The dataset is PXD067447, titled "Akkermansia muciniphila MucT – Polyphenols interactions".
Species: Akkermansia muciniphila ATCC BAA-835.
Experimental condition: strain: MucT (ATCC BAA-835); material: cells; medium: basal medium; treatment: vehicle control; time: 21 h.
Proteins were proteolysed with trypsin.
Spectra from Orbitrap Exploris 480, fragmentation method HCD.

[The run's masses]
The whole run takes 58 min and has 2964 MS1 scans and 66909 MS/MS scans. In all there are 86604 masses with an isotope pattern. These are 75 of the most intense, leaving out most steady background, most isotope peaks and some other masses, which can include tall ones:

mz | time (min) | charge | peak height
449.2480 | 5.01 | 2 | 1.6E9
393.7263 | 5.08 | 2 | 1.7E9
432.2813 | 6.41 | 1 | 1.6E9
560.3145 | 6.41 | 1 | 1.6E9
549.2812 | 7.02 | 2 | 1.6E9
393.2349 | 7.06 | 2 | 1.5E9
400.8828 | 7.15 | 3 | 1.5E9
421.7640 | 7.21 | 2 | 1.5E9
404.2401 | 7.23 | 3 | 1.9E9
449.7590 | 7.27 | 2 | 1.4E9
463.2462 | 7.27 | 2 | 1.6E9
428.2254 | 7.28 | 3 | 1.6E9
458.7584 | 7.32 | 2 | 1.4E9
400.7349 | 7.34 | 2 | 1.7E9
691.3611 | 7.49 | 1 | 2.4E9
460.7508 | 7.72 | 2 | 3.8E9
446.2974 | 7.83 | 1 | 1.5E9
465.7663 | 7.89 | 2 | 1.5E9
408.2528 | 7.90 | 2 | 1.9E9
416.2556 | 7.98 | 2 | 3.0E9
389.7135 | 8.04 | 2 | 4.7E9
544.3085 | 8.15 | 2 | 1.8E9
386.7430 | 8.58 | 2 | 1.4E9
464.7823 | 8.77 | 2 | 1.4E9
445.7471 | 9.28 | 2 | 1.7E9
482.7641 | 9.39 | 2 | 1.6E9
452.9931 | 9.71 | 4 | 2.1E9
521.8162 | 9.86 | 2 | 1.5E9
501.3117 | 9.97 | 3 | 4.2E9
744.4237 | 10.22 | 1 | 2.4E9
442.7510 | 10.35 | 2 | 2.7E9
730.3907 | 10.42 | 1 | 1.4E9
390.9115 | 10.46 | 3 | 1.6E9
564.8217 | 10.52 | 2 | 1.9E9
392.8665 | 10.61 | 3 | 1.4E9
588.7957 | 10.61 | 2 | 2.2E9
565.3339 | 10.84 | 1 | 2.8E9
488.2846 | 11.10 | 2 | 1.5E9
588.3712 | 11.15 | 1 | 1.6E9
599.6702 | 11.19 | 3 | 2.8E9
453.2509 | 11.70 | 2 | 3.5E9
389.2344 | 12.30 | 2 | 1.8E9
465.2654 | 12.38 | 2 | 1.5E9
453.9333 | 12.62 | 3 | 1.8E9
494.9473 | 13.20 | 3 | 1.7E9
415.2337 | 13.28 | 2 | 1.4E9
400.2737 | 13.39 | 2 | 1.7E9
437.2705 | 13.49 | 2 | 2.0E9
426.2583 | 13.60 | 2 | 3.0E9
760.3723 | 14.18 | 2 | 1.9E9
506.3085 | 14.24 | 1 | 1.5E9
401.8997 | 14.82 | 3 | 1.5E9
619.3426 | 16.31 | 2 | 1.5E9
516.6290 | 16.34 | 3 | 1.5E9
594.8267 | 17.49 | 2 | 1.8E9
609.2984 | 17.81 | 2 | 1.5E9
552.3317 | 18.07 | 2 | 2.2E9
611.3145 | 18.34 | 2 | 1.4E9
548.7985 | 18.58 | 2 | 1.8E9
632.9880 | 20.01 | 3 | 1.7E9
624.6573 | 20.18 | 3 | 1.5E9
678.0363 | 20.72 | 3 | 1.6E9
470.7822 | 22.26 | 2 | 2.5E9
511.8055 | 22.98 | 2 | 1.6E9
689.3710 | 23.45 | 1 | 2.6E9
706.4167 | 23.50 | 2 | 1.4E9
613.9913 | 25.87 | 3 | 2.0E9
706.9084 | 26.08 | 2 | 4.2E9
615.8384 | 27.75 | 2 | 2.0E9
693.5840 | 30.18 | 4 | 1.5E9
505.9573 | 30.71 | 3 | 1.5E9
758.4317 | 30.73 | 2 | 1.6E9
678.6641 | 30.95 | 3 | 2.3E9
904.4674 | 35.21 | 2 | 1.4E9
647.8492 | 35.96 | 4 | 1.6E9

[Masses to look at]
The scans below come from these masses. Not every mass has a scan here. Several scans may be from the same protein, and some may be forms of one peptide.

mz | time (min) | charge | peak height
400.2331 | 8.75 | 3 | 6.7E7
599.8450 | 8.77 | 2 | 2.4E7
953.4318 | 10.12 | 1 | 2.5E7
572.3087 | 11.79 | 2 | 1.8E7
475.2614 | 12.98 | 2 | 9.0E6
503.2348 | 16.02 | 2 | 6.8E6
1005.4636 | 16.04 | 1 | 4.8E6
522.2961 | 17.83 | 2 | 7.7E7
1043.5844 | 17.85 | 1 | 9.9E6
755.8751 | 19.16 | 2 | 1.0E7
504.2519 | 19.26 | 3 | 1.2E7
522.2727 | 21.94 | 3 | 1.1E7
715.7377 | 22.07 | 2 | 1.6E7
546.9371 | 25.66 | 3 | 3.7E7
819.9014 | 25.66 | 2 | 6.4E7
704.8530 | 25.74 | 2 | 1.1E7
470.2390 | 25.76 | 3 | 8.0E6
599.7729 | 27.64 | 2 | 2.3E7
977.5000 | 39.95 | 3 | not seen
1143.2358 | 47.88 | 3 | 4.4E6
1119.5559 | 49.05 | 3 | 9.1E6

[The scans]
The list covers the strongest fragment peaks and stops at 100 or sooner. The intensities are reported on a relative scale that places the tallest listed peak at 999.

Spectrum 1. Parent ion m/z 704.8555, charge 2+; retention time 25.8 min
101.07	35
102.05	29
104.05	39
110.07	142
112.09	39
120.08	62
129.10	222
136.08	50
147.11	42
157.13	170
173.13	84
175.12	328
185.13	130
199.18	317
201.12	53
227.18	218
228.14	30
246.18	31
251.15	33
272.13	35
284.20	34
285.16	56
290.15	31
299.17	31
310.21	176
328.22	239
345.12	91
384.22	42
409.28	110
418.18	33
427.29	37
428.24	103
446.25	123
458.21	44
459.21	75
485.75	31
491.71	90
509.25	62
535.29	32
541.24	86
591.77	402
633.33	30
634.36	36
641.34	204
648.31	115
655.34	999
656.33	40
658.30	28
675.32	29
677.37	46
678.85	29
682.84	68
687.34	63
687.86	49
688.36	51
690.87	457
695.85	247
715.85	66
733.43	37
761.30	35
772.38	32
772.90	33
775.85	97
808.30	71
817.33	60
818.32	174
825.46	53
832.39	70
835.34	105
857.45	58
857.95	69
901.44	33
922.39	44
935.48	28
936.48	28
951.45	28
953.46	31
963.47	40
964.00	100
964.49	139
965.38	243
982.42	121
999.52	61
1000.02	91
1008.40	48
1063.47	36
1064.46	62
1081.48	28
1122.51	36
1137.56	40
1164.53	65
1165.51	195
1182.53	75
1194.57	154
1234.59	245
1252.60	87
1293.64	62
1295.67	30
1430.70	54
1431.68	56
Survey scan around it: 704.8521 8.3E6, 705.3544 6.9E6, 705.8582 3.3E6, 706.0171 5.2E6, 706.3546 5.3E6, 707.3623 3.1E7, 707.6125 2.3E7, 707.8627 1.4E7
ID: LITVFGCGGDRDR
Estimated confidence: 99%
Protein: UDP-N-acetylmuramoyl-L-alanyl-D-glutamate--2,6-diaminopimelate ligase (murE, B2UPL3)
Assigned peaks:
m/z 591.77: y11^2+
m/z 175.12: y1
m/z 199.18: a2
m/z 695.85: p-H2O^2+
m/z 1234.59: b12
m/z 965.38: y9-NH3
m/z 328.22: b3
m/z 227.18: b2
m/z 1165.51: y11-NH3
m/z 310.21: b3-H2O
m/z 818.32: y8-NH3
m/z 446.25: y3
m/z 982.42: y9
m/z 648.31: y12^2+
m/z 409.28: b4-H2O
m/z 835.34: y8
m/z 428.24: y3-H2O
m/z 491.71: y9^2+
m/z 541.24: y10^2+
m/z 173.13: internal TV-CO
m/z 1182.53: y11
m/z 1164.53: y11-H2O
m/z 1064.46: y10-NH3
m/z 120.08: immonium F
m/z 817.33: y8-H2O
m/z 201.12: internal TV
m/z 963.47: b10
m/z 112.09: immonium R-NH3
m/z 427.29: b4
m/z 1063.47: y10-H2O
m/z 761.30: y7-NH3
m/z 272.13: y2-H2O
m/z 418.18: y8^2+
m/z 290.15: y2
m/z 675.32: y6
m/z 658.30: y6-NH3
m/z 1081.48: y10

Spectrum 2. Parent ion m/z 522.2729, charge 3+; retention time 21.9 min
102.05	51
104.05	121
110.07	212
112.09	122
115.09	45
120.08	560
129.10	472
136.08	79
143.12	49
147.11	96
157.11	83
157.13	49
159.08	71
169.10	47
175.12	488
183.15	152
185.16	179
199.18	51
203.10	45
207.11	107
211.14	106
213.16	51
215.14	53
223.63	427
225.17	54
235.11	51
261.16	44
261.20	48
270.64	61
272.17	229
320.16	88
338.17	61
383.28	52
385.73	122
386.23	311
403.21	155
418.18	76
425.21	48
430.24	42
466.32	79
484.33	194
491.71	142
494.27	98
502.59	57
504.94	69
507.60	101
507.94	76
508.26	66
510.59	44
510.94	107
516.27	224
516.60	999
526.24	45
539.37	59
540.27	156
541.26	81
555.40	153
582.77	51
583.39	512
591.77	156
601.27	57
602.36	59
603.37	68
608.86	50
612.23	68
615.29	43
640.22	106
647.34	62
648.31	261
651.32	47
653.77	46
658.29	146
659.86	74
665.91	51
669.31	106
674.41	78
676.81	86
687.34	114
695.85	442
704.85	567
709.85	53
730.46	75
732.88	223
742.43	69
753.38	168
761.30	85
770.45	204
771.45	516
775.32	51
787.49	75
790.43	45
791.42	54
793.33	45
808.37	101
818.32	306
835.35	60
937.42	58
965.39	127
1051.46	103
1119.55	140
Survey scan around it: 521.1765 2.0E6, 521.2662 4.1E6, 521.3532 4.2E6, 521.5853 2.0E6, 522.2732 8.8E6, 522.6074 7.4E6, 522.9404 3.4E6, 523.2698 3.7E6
Relative to scan 1, this peptide measures about 156.10 Da heavier. Shared peaks include scan 1's y1, y8, y8^2+, y9^2+, y11^2+ and y12^2+. Shifted by that mass: scan 1's b2 to 383.28 (b3 here), b3 to 484.33 (b4 here), b4 to 583.39 (b5 here), b10 to 1119.55 (b11 here).
ID: RLITVFGCGGDRDR
Estimated confidence: 99%
Protein: UDP-N-acetylmuramoyl-L-alanyl-D-glutamate--2,6-diaminopimelate ligase (murE, B2UPL3)
Assigned peaks:
m/z 516.60: p-NH3^3+
m/z 704.85: y13^2+
m/z 120.08: immonium F
m/z 583.39: b5
m/z 175.12: y1
m/z 695.85: b13^2+
m/z 223.63: y3^2+
m/z 818.32: y8-NH3
m/z 648.31: y12^2+
m/z 516.27: p-H2O^3+
m/z 770.45: b7-NH3
m/z 484.33: b4
m/z 591.77: y11^2+
m/z 555.40: a5
m/z 658.29: y6-NH3
m/z 491.71: y9^2+
m/z 1119.55: b11
m/z 965.39: y9-NH3
m/z 385.73: b7-NH3^2+
m/z 112.09: immonium R-NH3
m/z 687.34: b13-NH3^2+
m/z 761.30: y7-NH3
m/z 157.11: y1-H2O
m/z 466.32: b4-H2O
m/z 418.18: y8^2+
m/z 787.49: b7
m/z 730.46: b6
m/z 835.35: y8
m/z 601.27: y5-NH3
m/z 215.14: internal IT
m/z 383.28: b3

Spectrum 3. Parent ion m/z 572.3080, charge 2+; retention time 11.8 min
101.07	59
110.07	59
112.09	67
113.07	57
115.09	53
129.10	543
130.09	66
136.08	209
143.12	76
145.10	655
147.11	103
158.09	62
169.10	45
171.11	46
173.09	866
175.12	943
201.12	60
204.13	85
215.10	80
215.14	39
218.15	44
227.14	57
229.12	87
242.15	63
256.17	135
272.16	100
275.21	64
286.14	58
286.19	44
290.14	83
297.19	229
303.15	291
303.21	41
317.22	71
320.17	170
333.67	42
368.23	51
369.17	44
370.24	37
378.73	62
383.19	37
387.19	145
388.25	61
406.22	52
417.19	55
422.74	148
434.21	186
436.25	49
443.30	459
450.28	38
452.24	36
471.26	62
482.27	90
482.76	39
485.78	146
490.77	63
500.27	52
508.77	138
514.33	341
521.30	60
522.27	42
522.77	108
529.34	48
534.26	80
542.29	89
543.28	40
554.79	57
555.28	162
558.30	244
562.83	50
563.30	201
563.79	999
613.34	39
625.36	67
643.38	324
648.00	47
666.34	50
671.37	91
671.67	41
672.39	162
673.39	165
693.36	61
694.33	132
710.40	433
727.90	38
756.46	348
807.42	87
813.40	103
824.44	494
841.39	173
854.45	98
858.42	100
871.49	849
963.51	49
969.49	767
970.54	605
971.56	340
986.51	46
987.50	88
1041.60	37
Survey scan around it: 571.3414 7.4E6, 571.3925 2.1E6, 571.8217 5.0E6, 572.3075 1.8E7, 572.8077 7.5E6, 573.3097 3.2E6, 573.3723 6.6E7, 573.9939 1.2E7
ID: YRNPYFKR
Estimated confidence: 99%
Protein: Uncharacterized protein (Amuc_1936, B2UNN3)
Assigned peaks:
m/z 563.79: p-NH3^2+
m/z 175.12: y1
m/z 969.49: b7
m/z 824.44: y6
m/z 710.40: y5
m/z 303.15: b2-NH3
m/z 136.08: immonium Y
m/z 563.30: p-H2O^2+
m/z 434.21: b3
m/z 841.39: b6
m/z 320.17: b2
m/z 694.33: b5
m/z 813.40: a6
m/z 482.27: y7-NH3^2+
m/z 807.42: y6-NH3
m/z 112.09: immonium R-NH3
m/z 490.77: y7^2+
m/z 158.09: y1-NH3
m/z 693.36: y5-NH3
m/z 417.19: b3-NH3
m/z 406.22: a3
m/z 666.34: a5
m/z 963.51: y7-NH3
m/z 286.19: y2-NH3
m/z 303.21: y2
m/z 613.34: y4
m/z 450.28: y3
Likely also present: TAVDLEAPAKK (2+), giving y1 147.11, b2 173.09, b3 272.16, y2 275.21, b4 387.19, y4 443.30, y5 514.33, y6 643.38, y7 756.46, y8 871.49, y10 1041.60

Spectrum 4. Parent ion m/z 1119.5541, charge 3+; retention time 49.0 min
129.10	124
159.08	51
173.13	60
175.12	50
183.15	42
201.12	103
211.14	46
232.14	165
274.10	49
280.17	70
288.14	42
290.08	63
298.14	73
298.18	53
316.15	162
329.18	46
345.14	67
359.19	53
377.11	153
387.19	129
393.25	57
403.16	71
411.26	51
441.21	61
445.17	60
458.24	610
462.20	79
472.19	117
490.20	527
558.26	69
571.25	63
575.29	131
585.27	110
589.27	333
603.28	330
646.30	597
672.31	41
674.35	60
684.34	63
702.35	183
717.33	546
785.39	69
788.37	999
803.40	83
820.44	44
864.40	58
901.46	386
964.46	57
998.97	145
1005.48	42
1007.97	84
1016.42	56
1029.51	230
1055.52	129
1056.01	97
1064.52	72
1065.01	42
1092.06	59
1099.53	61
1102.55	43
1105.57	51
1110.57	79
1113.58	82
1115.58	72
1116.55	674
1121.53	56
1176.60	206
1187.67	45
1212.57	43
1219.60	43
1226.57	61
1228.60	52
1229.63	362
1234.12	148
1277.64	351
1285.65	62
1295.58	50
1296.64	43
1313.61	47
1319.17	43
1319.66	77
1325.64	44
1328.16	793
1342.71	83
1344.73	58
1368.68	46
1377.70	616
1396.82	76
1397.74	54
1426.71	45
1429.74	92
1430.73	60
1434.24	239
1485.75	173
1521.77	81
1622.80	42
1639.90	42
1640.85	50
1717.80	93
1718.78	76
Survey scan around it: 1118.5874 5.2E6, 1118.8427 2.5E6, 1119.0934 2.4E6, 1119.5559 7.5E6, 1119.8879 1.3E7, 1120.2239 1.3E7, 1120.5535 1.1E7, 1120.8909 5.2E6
ID: LSDACIVTSDNPRSEEPLSIISQIAAGMPEGR
Estimated confidence: 99%
Protein: UDP-N-acetylmuramoyl-L-alanyl-D-glutamate--2,6-diaminopimelate ligase (murE, B2UPL3)
Assigned peaks:
m/z 788.37: y8
m/z 1328.16: y25^2+
m/z 1116.55: y11
m/z 1377.70: y26^2+
m/z 458.24: y4
m/z 646.30: y6
m/z 717.33: y7
m/z 490.20: b5
m/z 901.46: y9
m/z 1229.63: y12
m/z 1277.64: y24^2+
m/z 589.27: y5
m/z 603.28: b6
m/z 1434.24: y27^2+
m/z 1029.51: y10
m/z 1176.60: y22^2+
m/z 702.35: b7
m/z 1485.75: y28^2+
m/z 232.14: y2
m/z 316.15: b3
m/z 377.11: internal SDAC
m/z 1234.12: y23^2+
m/z 998.97: b19-H2O^2+
m/z 575.29: a6
m/z 1055.52: b20-H2O^2+
m/z 387.19: b4
m/z 472.19: b5-H2O
m/z 585.27: b6-H2O
m/z 201.12: b2
m/z 1056.01: b20-NH3^2+
m/z 1429.74: y14
m/z 1007.97: b19^2+
m/z 803.40: b8
m/z 1342.71: y13
m/z 462.20: a5
m/z 1110.57: y21-H2O^2+
m/z 1319.66: y25-NH3^2+
m/z 298.14: b3-H2O
m/z 1064.52: b20^2+
m/z 403.16: internal DACI
m/z 280.17: internal PLS-H2O
m/z 785.39: b8-H2O
m/z 684.34: b7-H2O
m/z 290.08: internal DAC
m/z 441.21: y4-NH3
m/z 1099.53: y11-NH3
m/z 674.35: a7
m/z 173.13: a2
m/z 964.46: b18^2+
m/z 298.18: internal PLS
m/z 359.19: a4
m/z 1228.60: b23^2+
m/z 411.26: internal PLSI
m/z 175.12: y1
m/z 274.10: internal SDA
m/z 1368.68: y26-H2O^2+
m/z 211.14: internal PL
m/z 329.18: internal ISQ
m/z 820.44: y16^2+
m/z 1219.60: b23-H2O^2+
m/z 1319.17: y25-H2O^2+
m/z 1639.90: y16
m/z 288.14: internal ACI
m/z 183.15: internal PL-CO

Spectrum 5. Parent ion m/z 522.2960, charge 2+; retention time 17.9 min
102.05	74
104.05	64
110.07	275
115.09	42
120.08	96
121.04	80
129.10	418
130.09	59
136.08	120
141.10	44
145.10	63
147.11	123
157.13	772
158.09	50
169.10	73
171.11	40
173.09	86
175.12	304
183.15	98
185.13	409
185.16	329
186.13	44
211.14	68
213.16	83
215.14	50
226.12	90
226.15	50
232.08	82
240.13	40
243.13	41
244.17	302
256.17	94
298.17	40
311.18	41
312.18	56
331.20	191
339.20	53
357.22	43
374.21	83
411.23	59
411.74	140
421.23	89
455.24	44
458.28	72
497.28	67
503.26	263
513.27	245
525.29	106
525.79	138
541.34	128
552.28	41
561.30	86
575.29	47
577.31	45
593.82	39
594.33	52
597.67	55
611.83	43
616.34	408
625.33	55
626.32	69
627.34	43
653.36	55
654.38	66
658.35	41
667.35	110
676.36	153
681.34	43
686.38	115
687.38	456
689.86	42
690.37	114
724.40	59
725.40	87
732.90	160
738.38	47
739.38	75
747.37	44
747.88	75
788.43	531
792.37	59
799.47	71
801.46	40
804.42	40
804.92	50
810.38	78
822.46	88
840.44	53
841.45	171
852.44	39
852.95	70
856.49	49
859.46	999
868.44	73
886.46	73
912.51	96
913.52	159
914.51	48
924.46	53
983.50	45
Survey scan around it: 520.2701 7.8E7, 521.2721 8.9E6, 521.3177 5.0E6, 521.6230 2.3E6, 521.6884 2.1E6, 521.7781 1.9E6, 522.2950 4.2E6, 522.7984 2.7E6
ID: AIATAIEQAR
Estimated confidence: 99%
Protein: UDP-N-acetylmuramoyl-L-alanyl-D-glutamate--2,6-diaminopimelate ligase (murE, B2UPL3)
Assigned peaks:
m/z 859.46: y8
m/z 157.13: a2
m/z 788.43: y7
m/z 687.38: y6
m/z 185.13: b2
m/z 616.34: y5
m/z 175.12: y1
m/z 503.26: y4
m/z 841.45: y8-H2O
m/z 541.34: b6
m/z 256.17: b3
m/z 421.23: y8-H2O^2+
m/z 173.09: internal AT
m/z 374.21: y3
m/z 102.05: immonium E
m/z 145.10: internal AT-CO
m/z 339.20: b4-H2O
m/z 158.09: y1-NH3
m/z 215.14: internal IE-CO
m/z 357.22: b4
m/z 243.13: internal IE
m/z 852.44: b9-NH3

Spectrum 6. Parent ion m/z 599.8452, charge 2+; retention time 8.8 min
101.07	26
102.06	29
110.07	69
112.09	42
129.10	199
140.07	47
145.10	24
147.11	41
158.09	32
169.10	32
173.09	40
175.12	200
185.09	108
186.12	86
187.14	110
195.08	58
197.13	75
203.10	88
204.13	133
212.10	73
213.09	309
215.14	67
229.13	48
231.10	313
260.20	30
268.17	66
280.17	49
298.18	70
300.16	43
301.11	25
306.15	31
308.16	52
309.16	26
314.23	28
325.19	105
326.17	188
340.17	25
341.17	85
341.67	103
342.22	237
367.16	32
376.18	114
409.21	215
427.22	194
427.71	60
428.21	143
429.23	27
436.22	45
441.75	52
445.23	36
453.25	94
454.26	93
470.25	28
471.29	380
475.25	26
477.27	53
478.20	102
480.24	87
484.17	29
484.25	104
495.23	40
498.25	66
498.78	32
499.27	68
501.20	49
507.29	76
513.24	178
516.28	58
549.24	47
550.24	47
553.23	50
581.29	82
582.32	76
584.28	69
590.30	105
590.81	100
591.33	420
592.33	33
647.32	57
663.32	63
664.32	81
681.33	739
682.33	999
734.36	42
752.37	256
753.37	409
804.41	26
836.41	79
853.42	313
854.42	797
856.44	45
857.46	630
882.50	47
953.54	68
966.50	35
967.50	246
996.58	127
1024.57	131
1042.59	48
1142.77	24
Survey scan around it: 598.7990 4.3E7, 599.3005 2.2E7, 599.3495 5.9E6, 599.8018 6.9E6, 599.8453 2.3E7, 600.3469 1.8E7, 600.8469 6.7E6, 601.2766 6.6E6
ID: GKRPLMGAAAAR
Estimated confidence: 99%
Protein: UDP-N-acetylmuramoyl-L-alanyl-D-glutamate--2,6-diaminopimelate ligase (murE, B2UPL3)
Assigned peaks:
m/z 857.46: y9
m/z 591.33: p-NH3^2+
m/z 342.22: b3
m/z 175.12: y1
m/z 1024.57: b11
m/z 996.58: a11
m/z 186.12: b2
m/z 507.29: y10^2+
m/z 499.27: y6-NH3
m/z 953.54: b10
m/z 516.28: y6
m/z 647.32: y7
m/z 477.27: b10^2+
m/z 441.75: b9^2+
m/z 229.13: y2-NH3
m/z 882.50: b9
m/z 300.16: y3-NH3
m/z 112.09: immonium R-NH3
m/z 169.10: b2-NH3
m/z 498.78: y10-NH3^2+
m/z 158.09: y1-NH3
m/z 314.23: a3
m/z 429.23: y9^2+
Likely also present: ETITAPAHGDGK (2+), giving y1 147.11, y2 204.13, b2 231.10, y4 376.18, b4 445.23, y6 584.28, y7 681.33, y8 752.37, y9 853.42, y10 966.50

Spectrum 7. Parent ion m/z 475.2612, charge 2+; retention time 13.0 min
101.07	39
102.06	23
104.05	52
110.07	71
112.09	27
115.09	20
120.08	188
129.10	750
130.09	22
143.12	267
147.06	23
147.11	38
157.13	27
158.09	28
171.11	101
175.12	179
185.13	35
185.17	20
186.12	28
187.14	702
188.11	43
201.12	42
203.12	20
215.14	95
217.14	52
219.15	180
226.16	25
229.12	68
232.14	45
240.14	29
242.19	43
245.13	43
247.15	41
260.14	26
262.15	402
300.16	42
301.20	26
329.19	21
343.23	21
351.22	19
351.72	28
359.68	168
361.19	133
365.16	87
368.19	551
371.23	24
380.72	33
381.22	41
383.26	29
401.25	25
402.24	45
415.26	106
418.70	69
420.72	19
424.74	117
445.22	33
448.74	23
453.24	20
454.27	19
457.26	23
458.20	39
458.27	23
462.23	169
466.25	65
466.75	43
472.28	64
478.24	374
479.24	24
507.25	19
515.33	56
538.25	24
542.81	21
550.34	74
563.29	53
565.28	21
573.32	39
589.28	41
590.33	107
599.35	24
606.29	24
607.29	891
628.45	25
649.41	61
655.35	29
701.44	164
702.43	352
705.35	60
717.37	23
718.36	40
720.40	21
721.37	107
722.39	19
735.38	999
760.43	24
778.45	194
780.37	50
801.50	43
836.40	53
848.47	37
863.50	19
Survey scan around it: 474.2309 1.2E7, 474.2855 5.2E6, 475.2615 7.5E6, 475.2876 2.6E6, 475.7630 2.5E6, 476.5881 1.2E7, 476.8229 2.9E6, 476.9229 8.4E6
ID: TLKELCSR
Estimated confidence: 50%
Close rivals: TLKEICSR (50%)
Protein: UDP-N-acetylmuramoyl-L-alanyl-D-glutamate--2,6-diaminopimelate ligase (murE, B2UPL3)
Assigned peaks (best match):
m/z 735.38: y6
m/z 607.29: y5
m/z 187.14: a2
m/z 368.19: y6^2+
m/z 262.15: y2
m/z 478.24: y4
m/z 175.12: y1
m/z 359.68: y6-NH3^2+
m/z 424.74: y7^2+
m/z 215.14: b2
m/z 365.16: y3
m/z 466.25: p-H2O^2+
m/z 472.28: b4
m/z 466.75: p-NH3^2+
m/z 242.19: internal LK
m/z 589.28: y5-H2O
m/z 718.36: y6-NH3
m/z 848.47: y7
m/z 158.09: y1-NH3
m/z 112.09: immonium R-NH3
m/z 371.23: internal LKE
m/z 717.37: y6-H2O
m/z 102.06: immonium E
m/z 343.23: b3
m/z 454.27: b4-H2O

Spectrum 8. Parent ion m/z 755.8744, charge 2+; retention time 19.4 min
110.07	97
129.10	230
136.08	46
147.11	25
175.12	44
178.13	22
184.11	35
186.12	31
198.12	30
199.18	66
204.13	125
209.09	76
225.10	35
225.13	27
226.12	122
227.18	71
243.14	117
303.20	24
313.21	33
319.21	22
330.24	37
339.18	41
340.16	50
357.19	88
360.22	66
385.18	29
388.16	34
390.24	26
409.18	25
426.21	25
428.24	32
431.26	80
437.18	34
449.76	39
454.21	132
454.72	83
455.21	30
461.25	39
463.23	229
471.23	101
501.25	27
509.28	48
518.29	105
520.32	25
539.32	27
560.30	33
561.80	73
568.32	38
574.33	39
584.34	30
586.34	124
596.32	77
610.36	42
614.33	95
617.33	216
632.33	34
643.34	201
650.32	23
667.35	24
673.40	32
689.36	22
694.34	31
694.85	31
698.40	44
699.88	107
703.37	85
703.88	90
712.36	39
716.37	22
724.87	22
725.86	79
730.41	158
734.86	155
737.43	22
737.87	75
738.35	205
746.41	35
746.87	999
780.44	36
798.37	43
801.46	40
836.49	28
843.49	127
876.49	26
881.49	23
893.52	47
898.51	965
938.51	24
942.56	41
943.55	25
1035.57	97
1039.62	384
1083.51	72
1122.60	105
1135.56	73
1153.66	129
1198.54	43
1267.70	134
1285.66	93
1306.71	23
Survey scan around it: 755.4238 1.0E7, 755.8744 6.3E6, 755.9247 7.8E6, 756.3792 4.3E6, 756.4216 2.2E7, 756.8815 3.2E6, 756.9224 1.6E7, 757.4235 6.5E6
ID: RRDREPDIGFYS
Estimated confidence: 90%
Protein: Uncharacterized protein (Amuc_1936, B2UNN3)
Assigned peaks:
m/z 746.87: p-H2O^2+
m/z 463.23: b7^2+
m/z 454.72: b7-NH3^2+
m/z 1083.51: y9
m/z 136.08: immonium Y
m/z 1198.54: y10
m/z 798.37: y7
m/z 313.21: b2
m/z 428.24: b3
m/z 694.85: b11-H2O^2+ isotope
m/z 694.34: b11-H2O^2+
m/z 584.34: b4

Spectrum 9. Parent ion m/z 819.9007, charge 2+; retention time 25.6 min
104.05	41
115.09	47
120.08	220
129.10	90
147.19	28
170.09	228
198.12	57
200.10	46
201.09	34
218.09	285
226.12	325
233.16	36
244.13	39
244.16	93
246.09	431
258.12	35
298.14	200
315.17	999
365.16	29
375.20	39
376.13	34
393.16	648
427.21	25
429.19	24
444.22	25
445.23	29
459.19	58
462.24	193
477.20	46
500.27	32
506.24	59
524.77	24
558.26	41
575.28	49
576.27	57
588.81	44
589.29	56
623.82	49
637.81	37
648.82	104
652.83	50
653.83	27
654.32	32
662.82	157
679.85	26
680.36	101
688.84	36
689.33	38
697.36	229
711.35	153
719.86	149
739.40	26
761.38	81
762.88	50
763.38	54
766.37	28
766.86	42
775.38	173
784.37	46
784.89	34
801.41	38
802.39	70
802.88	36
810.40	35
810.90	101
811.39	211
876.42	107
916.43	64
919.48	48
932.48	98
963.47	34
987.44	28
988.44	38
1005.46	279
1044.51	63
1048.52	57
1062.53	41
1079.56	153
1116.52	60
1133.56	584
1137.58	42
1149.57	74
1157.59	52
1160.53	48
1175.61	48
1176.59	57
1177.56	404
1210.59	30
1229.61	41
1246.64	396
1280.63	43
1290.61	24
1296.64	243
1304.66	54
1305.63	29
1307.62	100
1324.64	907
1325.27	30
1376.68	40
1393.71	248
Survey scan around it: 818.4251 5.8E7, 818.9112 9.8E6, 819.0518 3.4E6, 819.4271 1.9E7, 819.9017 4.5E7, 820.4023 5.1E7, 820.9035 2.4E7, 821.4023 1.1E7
ID: NMFIKEREEFPQA
Estimated confidence: 99%
Protein: UDP-N-acetylmuramoyl-L-alanyl-D-glutamate--2,6-diaminopimelate ligase (murE, B2UPL3)
Assigned peaks:
m/z 315.17: y3
m/z 1324.64: b10
m/z 393.16: b3
m/z 1133.56: y9
m/z 246.09: b2
m/z 1177.56: b9
m/z 1246.64: y10
m/z 226.12: internal PQ
m/z 218.09: a2
m/z 1005.46: y8
m/z 1393.71: y11
m/z 1296.64: a10
m/z 697.36: y11^2+
m/z 120.08: immonium F
m/z 811.39: p-NH3^2+
m/z 298.14: y3-NH3
m/z 462.24: y4
m/z 775.38: b12^2+
m/z 662.82: b10^2+
m/z 711.35: b11^2+
m/z 876.42: y7
m/z 810.90: p-H2O^2+
m/z 1307.62: b10-NH3
m/z 1149.57: a9
m/z 1116.52: y9-NH3
m/z 506.24: b4
m/z 198.12: internal PQ-CO
m/z 1048.52: b8
m/z 589.29: b9^2+
m/z 763.38: b6
m/z 762.88: y12^2+
m/z 623.82: y10^2+
m/z 919.48: b7
m/z 1160.53: b9-NH3
m/z 200.10: y2-H2O
m/z 766.86: b12-NH3^2+
m/z 104.05: immonium M
m/z 1229.61: y10-NH3
m/z 1376.68: y11-NH3
m/z 988.44: y8-NH3
m/z 688.84: y11-NH3^2+
m/z 201.09: y2-NH3
m/z 376.13: b3-NH3
m/z 365.16: a3
m/z 987.44: y8-H2O
m/z 766.37: b12-H2O^2+
m/z 524.77: b8^2+

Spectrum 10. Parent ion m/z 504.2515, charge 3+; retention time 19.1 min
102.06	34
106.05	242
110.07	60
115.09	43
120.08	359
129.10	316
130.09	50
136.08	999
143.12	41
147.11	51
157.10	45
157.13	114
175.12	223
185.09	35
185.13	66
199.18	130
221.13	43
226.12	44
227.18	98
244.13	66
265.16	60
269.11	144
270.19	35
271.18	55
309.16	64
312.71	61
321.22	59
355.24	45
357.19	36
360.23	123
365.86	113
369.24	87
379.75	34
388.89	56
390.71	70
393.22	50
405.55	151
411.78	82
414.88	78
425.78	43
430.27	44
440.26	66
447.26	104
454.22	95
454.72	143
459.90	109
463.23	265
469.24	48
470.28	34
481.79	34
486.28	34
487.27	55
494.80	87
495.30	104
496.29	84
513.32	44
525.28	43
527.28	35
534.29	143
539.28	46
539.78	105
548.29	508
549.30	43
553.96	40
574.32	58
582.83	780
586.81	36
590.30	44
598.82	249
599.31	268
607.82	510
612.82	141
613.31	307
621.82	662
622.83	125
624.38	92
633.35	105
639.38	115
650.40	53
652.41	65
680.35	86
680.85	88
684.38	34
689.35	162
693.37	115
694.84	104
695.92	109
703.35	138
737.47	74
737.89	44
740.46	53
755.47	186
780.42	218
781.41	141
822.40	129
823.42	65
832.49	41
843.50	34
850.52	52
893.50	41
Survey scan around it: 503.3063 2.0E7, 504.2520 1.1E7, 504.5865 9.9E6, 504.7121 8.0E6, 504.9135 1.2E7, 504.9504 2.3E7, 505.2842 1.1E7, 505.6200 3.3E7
ID: RRDREPDIGFYS
Estimated confidence: 90%
Protein: Uncharacterized protein (Amuc_1936, B2UNN3)
Assigned peaks:
m/z 136.08: immonium Y
m/z 621.82: b10^2+
m/z 548.29: b9^2+
m/z 120.08: immonium F
m/z 613.31: b10-NH3^2+
m/z 463.23: b7^2+
m/z 106.05: y1
m/z 269.11: y2
m/z 454.72: b7-NH3^2+
m/z 612.82: b10-H2O^2+
m/z 703.35: b11^2+
m/z 694.84: b11-NH3^2+
m/z 454.22: b7-H2O^2+
m/z 539.28: b9-H2O^2+
m/z 357.19: b5^2+
m/z 102.06: immonium E

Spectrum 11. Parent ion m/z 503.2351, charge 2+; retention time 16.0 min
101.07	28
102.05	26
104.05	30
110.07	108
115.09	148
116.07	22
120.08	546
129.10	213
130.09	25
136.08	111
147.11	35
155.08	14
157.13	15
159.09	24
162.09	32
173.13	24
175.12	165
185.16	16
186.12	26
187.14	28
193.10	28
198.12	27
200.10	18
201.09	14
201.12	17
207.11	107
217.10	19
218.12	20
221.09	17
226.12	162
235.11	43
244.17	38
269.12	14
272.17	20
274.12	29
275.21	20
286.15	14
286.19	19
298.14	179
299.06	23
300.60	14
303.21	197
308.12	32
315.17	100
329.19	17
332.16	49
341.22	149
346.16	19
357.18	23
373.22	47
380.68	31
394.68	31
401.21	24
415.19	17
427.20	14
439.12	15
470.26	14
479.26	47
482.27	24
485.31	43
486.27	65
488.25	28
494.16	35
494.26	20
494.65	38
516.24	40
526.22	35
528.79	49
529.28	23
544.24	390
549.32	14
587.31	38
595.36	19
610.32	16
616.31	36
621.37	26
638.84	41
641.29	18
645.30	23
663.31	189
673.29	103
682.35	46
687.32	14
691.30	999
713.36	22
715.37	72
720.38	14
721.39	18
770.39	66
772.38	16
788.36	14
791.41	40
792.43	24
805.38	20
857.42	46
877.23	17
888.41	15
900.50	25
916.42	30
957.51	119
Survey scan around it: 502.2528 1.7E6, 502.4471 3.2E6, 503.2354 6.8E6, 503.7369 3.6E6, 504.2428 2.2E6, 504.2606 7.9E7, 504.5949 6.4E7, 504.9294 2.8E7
Compared with scan 9, this peptide measures about 633.33 Da lighter. Recurring here: scan 9's y3. Moved by the same mass, divided by the ion's charge: scan 9's b7 to 286.15 (b2 here), b8 to 415.19 (b3 here), b9 to 544.24 (b4 here), b10 to 691.30 (b5 here), b10^2+ to 346.16 (b5^2+ here).
ID: EREEFPQA
Estimated confidence: 99%
Protein: UDP-N-acetylmuramoyl-L-alanyl-D-glutamate--2,6-diaminopimelate ligase (murE, B2UPL3)
Assigned peaks:
m/z 691.30: b5
m/z 120.08: immonium F
m/z 544.24: b4
m/z 663.31: a5
m/z 298.14: y3-NH3
m/z 226.12: internal PQ
m/z 673.29: b5-H2O
m/z 315.17: y3
m/z 516.24: a4
m/z 526.22: b4-H2O
m/z 394.68: b6^2+
m/z 916.42: b7
m/z 101.07: immonium Q
m/z 198.12: internal PQ-CO
m/z 102.05: a1
m/z 218.12: y2
m/z 346.16: b5^2+
m/z 200.10: y2-H2O
m/z 415.19: b3
m/z 269.12: b2-NH3
m/z 201.09: y2-NH3
m/z 286.15: b2
m/z 788.36: b6

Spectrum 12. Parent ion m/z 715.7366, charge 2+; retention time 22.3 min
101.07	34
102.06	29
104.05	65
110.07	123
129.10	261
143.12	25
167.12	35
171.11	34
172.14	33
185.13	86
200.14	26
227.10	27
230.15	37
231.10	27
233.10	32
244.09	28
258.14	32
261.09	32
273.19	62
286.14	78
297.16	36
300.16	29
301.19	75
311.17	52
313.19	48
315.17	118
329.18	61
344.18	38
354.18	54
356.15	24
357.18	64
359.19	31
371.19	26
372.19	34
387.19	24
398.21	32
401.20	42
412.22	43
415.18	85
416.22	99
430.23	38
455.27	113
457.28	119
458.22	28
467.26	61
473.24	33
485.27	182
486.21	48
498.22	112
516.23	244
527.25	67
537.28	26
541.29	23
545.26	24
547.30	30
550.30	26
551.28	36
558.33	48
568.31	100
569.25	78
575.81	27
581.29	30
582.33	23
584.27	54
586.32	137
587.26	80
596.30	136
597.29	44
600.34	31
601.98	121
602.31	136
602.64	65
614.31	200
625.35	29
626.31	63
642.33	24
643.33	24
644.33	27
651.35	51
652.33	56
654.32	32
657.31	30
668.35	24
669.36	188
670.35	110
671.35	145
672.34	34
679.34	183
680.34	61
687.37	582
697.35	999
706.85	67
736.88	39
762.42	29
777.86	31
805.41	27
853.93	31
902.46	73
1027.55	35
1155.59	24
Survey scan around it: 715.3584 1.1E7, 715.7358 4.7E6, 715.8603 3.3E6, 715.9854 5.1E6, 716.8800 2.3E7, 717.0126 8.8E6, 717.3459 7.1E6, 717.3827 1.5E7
ID: unidentified

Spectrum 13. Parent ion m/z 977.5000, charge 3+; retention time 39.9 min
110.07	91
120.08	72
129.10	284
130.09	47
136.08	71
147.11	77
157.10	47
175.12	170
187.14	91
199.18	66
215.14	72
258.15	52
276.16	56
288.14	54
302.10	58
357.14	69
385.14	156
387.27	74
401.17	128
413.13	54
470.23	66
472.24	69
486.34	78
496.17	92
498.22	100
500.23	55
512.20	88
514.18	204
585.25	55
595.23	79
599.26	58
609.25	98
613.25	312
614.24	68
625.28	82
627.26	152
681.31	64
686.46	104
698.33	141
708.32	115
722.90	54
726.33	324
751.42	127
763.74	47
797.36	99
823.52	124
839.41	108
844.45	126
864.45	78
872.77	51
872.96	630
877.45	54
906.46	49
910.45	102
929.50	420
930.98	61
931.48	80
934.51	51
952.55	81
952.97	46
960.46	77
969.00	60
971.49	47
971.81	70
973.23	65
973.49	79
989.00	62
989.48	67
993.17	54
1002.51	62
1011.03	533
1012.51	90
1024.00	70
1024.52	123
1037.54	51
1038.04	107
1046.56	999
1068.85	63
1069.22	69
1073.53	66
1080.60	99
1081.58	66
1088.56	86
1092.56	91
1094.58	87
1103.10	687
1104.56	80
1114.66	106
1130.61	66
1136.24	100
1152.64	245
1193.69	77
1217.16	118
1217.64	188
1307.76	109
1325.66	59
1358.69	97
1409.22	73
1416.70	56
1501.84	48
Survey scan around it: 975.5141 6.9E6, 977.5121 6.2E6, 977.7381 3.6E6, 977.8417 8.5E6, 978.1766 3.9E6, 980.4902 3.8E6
ID: LELIEDVLLNRNPDATERLTDYAEK
Estimated confidence: 50%
Protein: Methionine synthase (metH, A0A6N2SM18), if the peptide is right
Assigned peaks:
m/z 1046.56: b18^2+
m/z 1103.10: b19^2+
m/z 726.33: y6
m/z 129.10: y1-H2O
m/z 1152.64: b10
m/z 751.42: b13-H2O^2+
m/z 844.45: b15-H2O^2+
m/z 708.32: y6-H2O
m/z 839.41: y7
m/z 1038.04: b18-NH3^2+
m/z 1094.58: b19-NH3^2+
m/z 625.28: y5
m/z 147.11: y1
m/z 1409.22: y24^2+
m/z 215.14: a2
m/z 136.08: immonium Y
m/z 276.16: y2
m/z 258.15: y2-H2O
m/z 1037.54: b18-H2O^2+
m/z 1501.84: b13-H2O
m/z 971.49: p-H2O^3+
m/z 130.09: y1-NH3

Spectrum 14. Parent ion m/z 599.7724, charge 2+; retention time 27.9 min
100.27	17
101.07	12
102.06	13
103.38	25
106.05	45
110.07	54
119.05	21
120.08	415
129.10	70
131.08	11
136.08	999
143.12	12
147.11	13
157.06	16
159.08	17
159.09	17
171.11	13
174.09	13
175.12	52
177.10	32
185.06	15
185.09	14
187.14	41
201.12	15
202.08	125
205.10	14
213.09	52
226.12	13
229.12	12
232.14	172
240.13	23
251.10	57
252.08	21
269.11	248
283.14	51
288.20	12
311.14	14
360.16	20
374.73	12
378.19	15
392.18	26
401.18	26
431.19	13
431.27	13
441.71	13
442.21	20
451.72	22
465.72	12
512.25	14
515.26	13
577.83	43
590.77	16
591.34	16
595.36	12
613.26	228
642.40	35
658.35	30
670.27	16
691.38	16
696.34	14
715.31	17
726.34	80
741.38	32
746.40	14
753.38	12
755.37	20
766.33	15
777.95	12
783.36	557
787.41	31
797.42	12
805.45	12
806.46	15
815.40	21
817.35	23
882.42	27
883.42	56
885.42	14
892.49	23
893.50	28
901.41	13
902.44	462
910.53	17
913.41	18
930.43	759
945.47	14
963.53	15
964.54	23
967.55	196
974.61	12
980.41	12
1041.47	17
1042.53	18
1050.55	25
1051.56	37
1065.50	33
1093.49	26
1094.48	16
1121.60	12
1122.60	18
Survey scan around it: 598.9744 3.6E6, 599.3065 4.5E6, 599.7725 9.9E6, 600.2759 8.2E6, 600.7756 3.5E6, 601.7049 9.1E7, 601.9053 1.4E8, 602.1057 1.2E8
Compared with scan 10, this peptide measures about 312.20 Da lighter. Shared peaks include that scan's y1 and y2. Shifted by that mass, divided by the ion's charge: that scan's b9^2+ to 392.18 (b7^2+ here), b10^2+ to 465.72 (b8^2+ here).
ID: DREPDIGFYS
Estimated confidence: 99%
Protein: Uncharacterized protein (Amuc_1936, B2UNN3)
Assigned peaks:
m/z 136.08: immonium Y
m/z 930.43: b8
m/z 783.36: b7
m/z 902.44: a8
m/z 120.08: immonium F
m/z 269.11: y2
m/z 613.26: b5
m/z 726.34: b6
m/z 251.10: y2-H2O
m/z 213.09: internal PD
m/z 283.14: internal FY-CO
m/z 106.05: y1
m/z 1065.50: y9-H2O
m/z 177.10: internal GF-CO
m/z 401.18: b3
m/z 392.18: b7^2+
m/z 1093.49: b9
m/z 755.37: a7
m/z 913.41: b8-NH3
m/z 590.77: p-H2O^2+
m/z 766.33: b7-NH3
m/z 201.12: internal DI-CO
m/z 311.14: internal FY
m/z 185.09: internal PD-CO
m/z 205.10: internal GF
m/z 102.06: immonium E
m/z 171.11: internal IG
m/z 465.72: b8^2+
m/z 143.12: internal IG-CO
m/z 229.12: internal DI

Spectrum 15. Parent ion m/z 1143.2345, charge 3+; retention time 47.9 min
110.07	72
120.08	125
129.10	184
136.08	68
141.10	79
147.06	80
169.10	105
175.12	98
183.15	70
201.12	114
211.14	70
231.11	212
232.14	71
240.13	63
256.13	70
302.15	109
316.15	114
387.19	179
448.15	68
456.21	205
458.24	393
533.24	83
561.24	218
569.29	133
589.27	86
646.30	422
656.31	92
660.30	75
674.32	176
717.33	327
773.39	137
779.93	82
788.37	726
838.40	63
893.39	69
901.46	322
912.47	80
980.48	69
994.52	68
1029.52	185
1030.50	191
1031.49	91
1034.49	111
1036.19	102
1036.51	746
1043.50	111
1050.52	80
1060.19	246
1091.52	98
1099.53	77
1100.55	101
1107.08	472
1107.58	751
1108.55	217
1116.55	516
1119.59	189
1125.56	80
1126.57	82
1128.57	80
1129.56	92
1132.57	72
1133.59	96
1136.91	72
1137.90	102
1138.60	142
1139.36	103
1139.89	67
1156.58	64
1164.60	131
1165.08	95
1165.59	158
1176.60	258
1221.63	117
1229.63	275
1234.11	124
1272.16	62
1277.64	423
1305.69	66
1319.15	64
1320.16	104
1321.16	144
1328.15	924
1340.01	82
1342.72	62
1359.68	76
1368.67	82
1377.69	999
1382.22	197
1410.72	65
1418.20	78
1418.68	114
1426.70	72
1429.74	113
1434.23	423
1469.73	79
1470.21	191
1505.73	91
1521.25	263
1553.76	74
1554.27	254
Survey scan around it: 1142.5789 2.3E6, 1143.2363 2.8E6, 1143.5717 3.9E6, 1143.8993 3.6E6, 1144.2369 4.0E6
Compared with scan 4, the neutral mass is about 71.04 Da heavier. Recurring here: scan 4's y13, y14, y22^2+, y23^2+, y24^2+, y25^2+, y26^2+ and y27^2+. Shifted by that mass, divided by the ion's charge: that scan's b5 to 561.24, b6 to 674.32, b7 to 773.39, b19^2+ to 1043.50, y28^2+ to 1521.25.
ID: LSDAC[+71.0371]IVTSDNPRSEEPLSIISQIAAGMPEGR
Estimated confidence: 90%
Protein: UDP-N-acetylmuramoyl-L-alanyl-D-glutamate--2,6-diaminopimelate ligase (murE, B2UPL3)
Assigned peaks:
m/z 1377.69: y26^2+
m/z 1328.15: y25^2+
m/z 788.37: y8
m/z 1116.55: y11
m/z 1277.64: y24^2+
m/z 1434.23: y27^2+
m/z 646.30: y6
m/z 458.24: y4
m/z 717.33: y7
m/z 901.46: y9
m/z 1229.63: y12
m/z 1521.25: y28^2+
m/z 1176.60: y22^2+
m/z 561.24: b5
m/z 1119.59: y21^2+
m/z 1029.52: y10
m/z 387.19: b4
m/z 674.32: b6
m/z 773.39: b7
m/z 1234.11: y23^2+
m/z 316.15: b3
m/z 201.12: b2
m/z 1429.74: y14
m/z 1034.49: b19-H2O^2+
m/z 1043.50: b19^2+
m/z 175.12: y1
m/z 1091.52: b20-NH3^2+
m/z 656.31: b6-H2O
m/z 533.24: a5
m/z 1368.67: y26-H2O^2+
m/z 1099.53: y11-NH3
m/z 232.14: y2
m/z 211.14: internal PL
m/z 183.15: internal PL-CO
m/z 448.15: internal SDAC[+71.0371]
m/z 1319.15: y25-H2O^2+
m/z 1156.58: b21^2+
m/z 1342.72: y13

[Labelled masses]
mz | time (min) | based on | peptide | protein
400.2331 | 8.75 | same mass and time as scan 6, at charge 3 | GKRPLMGAAAAR | murE
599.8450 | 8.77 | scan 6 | GKRPLMGAAAAR | murE
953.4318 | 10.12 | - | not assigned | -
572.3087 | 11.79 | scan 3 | YRNPYFKR | Uncharacterized protein (B2UNN3)
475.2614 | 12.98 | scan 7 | TLKELCSR (I or L uncertain) | murE
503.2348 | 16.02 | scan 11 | EREEFPQA | murE
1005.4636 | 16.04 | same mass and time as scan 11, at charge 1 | EREEFPQA | murE
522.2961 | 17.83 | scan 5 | AIATAIEQAR | murE
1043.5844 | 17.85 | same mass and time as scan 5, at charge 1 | AIATAIEQAR | murE
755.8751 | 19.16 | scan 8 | RRDREPDIGFYS | Uncharacterized protein (B2UNN3)
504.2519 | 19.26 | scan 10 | RRDREPDIGFYS | Uncharacterized protein (B2UNN3)
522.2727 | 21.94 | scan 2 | RLITVFGCGGDRDR | murE
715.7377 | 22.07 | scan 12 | not assigned | -
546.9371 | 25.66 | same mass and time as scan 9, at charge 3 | NMFIKEREEFPQA | murE
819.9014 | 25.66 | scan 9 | NMFIKEREEFPQA | murE
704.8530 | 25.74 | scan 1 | LITVFGCGGDRDR | murE
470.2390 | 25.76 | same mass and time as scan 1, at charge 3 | LITVFGCGGDRDR | murE
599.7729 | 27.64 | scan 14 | DREPDIGFYS | Uncharacterized protein (B2UNN3)
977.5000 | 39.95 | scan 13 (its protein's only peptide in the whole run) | LELIEDVLLNRNPDATERLTDYAEK (uncertain) | metH, if the peptide is right (rests on one peptide)
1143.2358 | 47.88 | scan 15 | LSDAC[+71.0371]IVTSDNPRSEEPLSIISQIAAGMPEGR | murE
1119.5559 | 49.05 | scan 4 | LSDACIVTSDNPRSEEPLSIISQIAAGMPEGR | murE

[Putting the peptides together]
- Scans 1, 2, 4, 5, 6, 7, 9, 11 and 15: 8 peptides of UDP-N-acetylmuramoyl-L-alanyl-D-glutamate--2,6-diaminopimelate ligase (murE, B2UPL3). These scans cover residues 371-436, 446-455 and 489-501 of its 501 residues.
- Scans 3, 8, 10 and 14: 3 peptides of Uncharacterized protein (Amuc_1936, B2UNN3). These scans cover residues 123-130 and 132-143 of its 143 residues.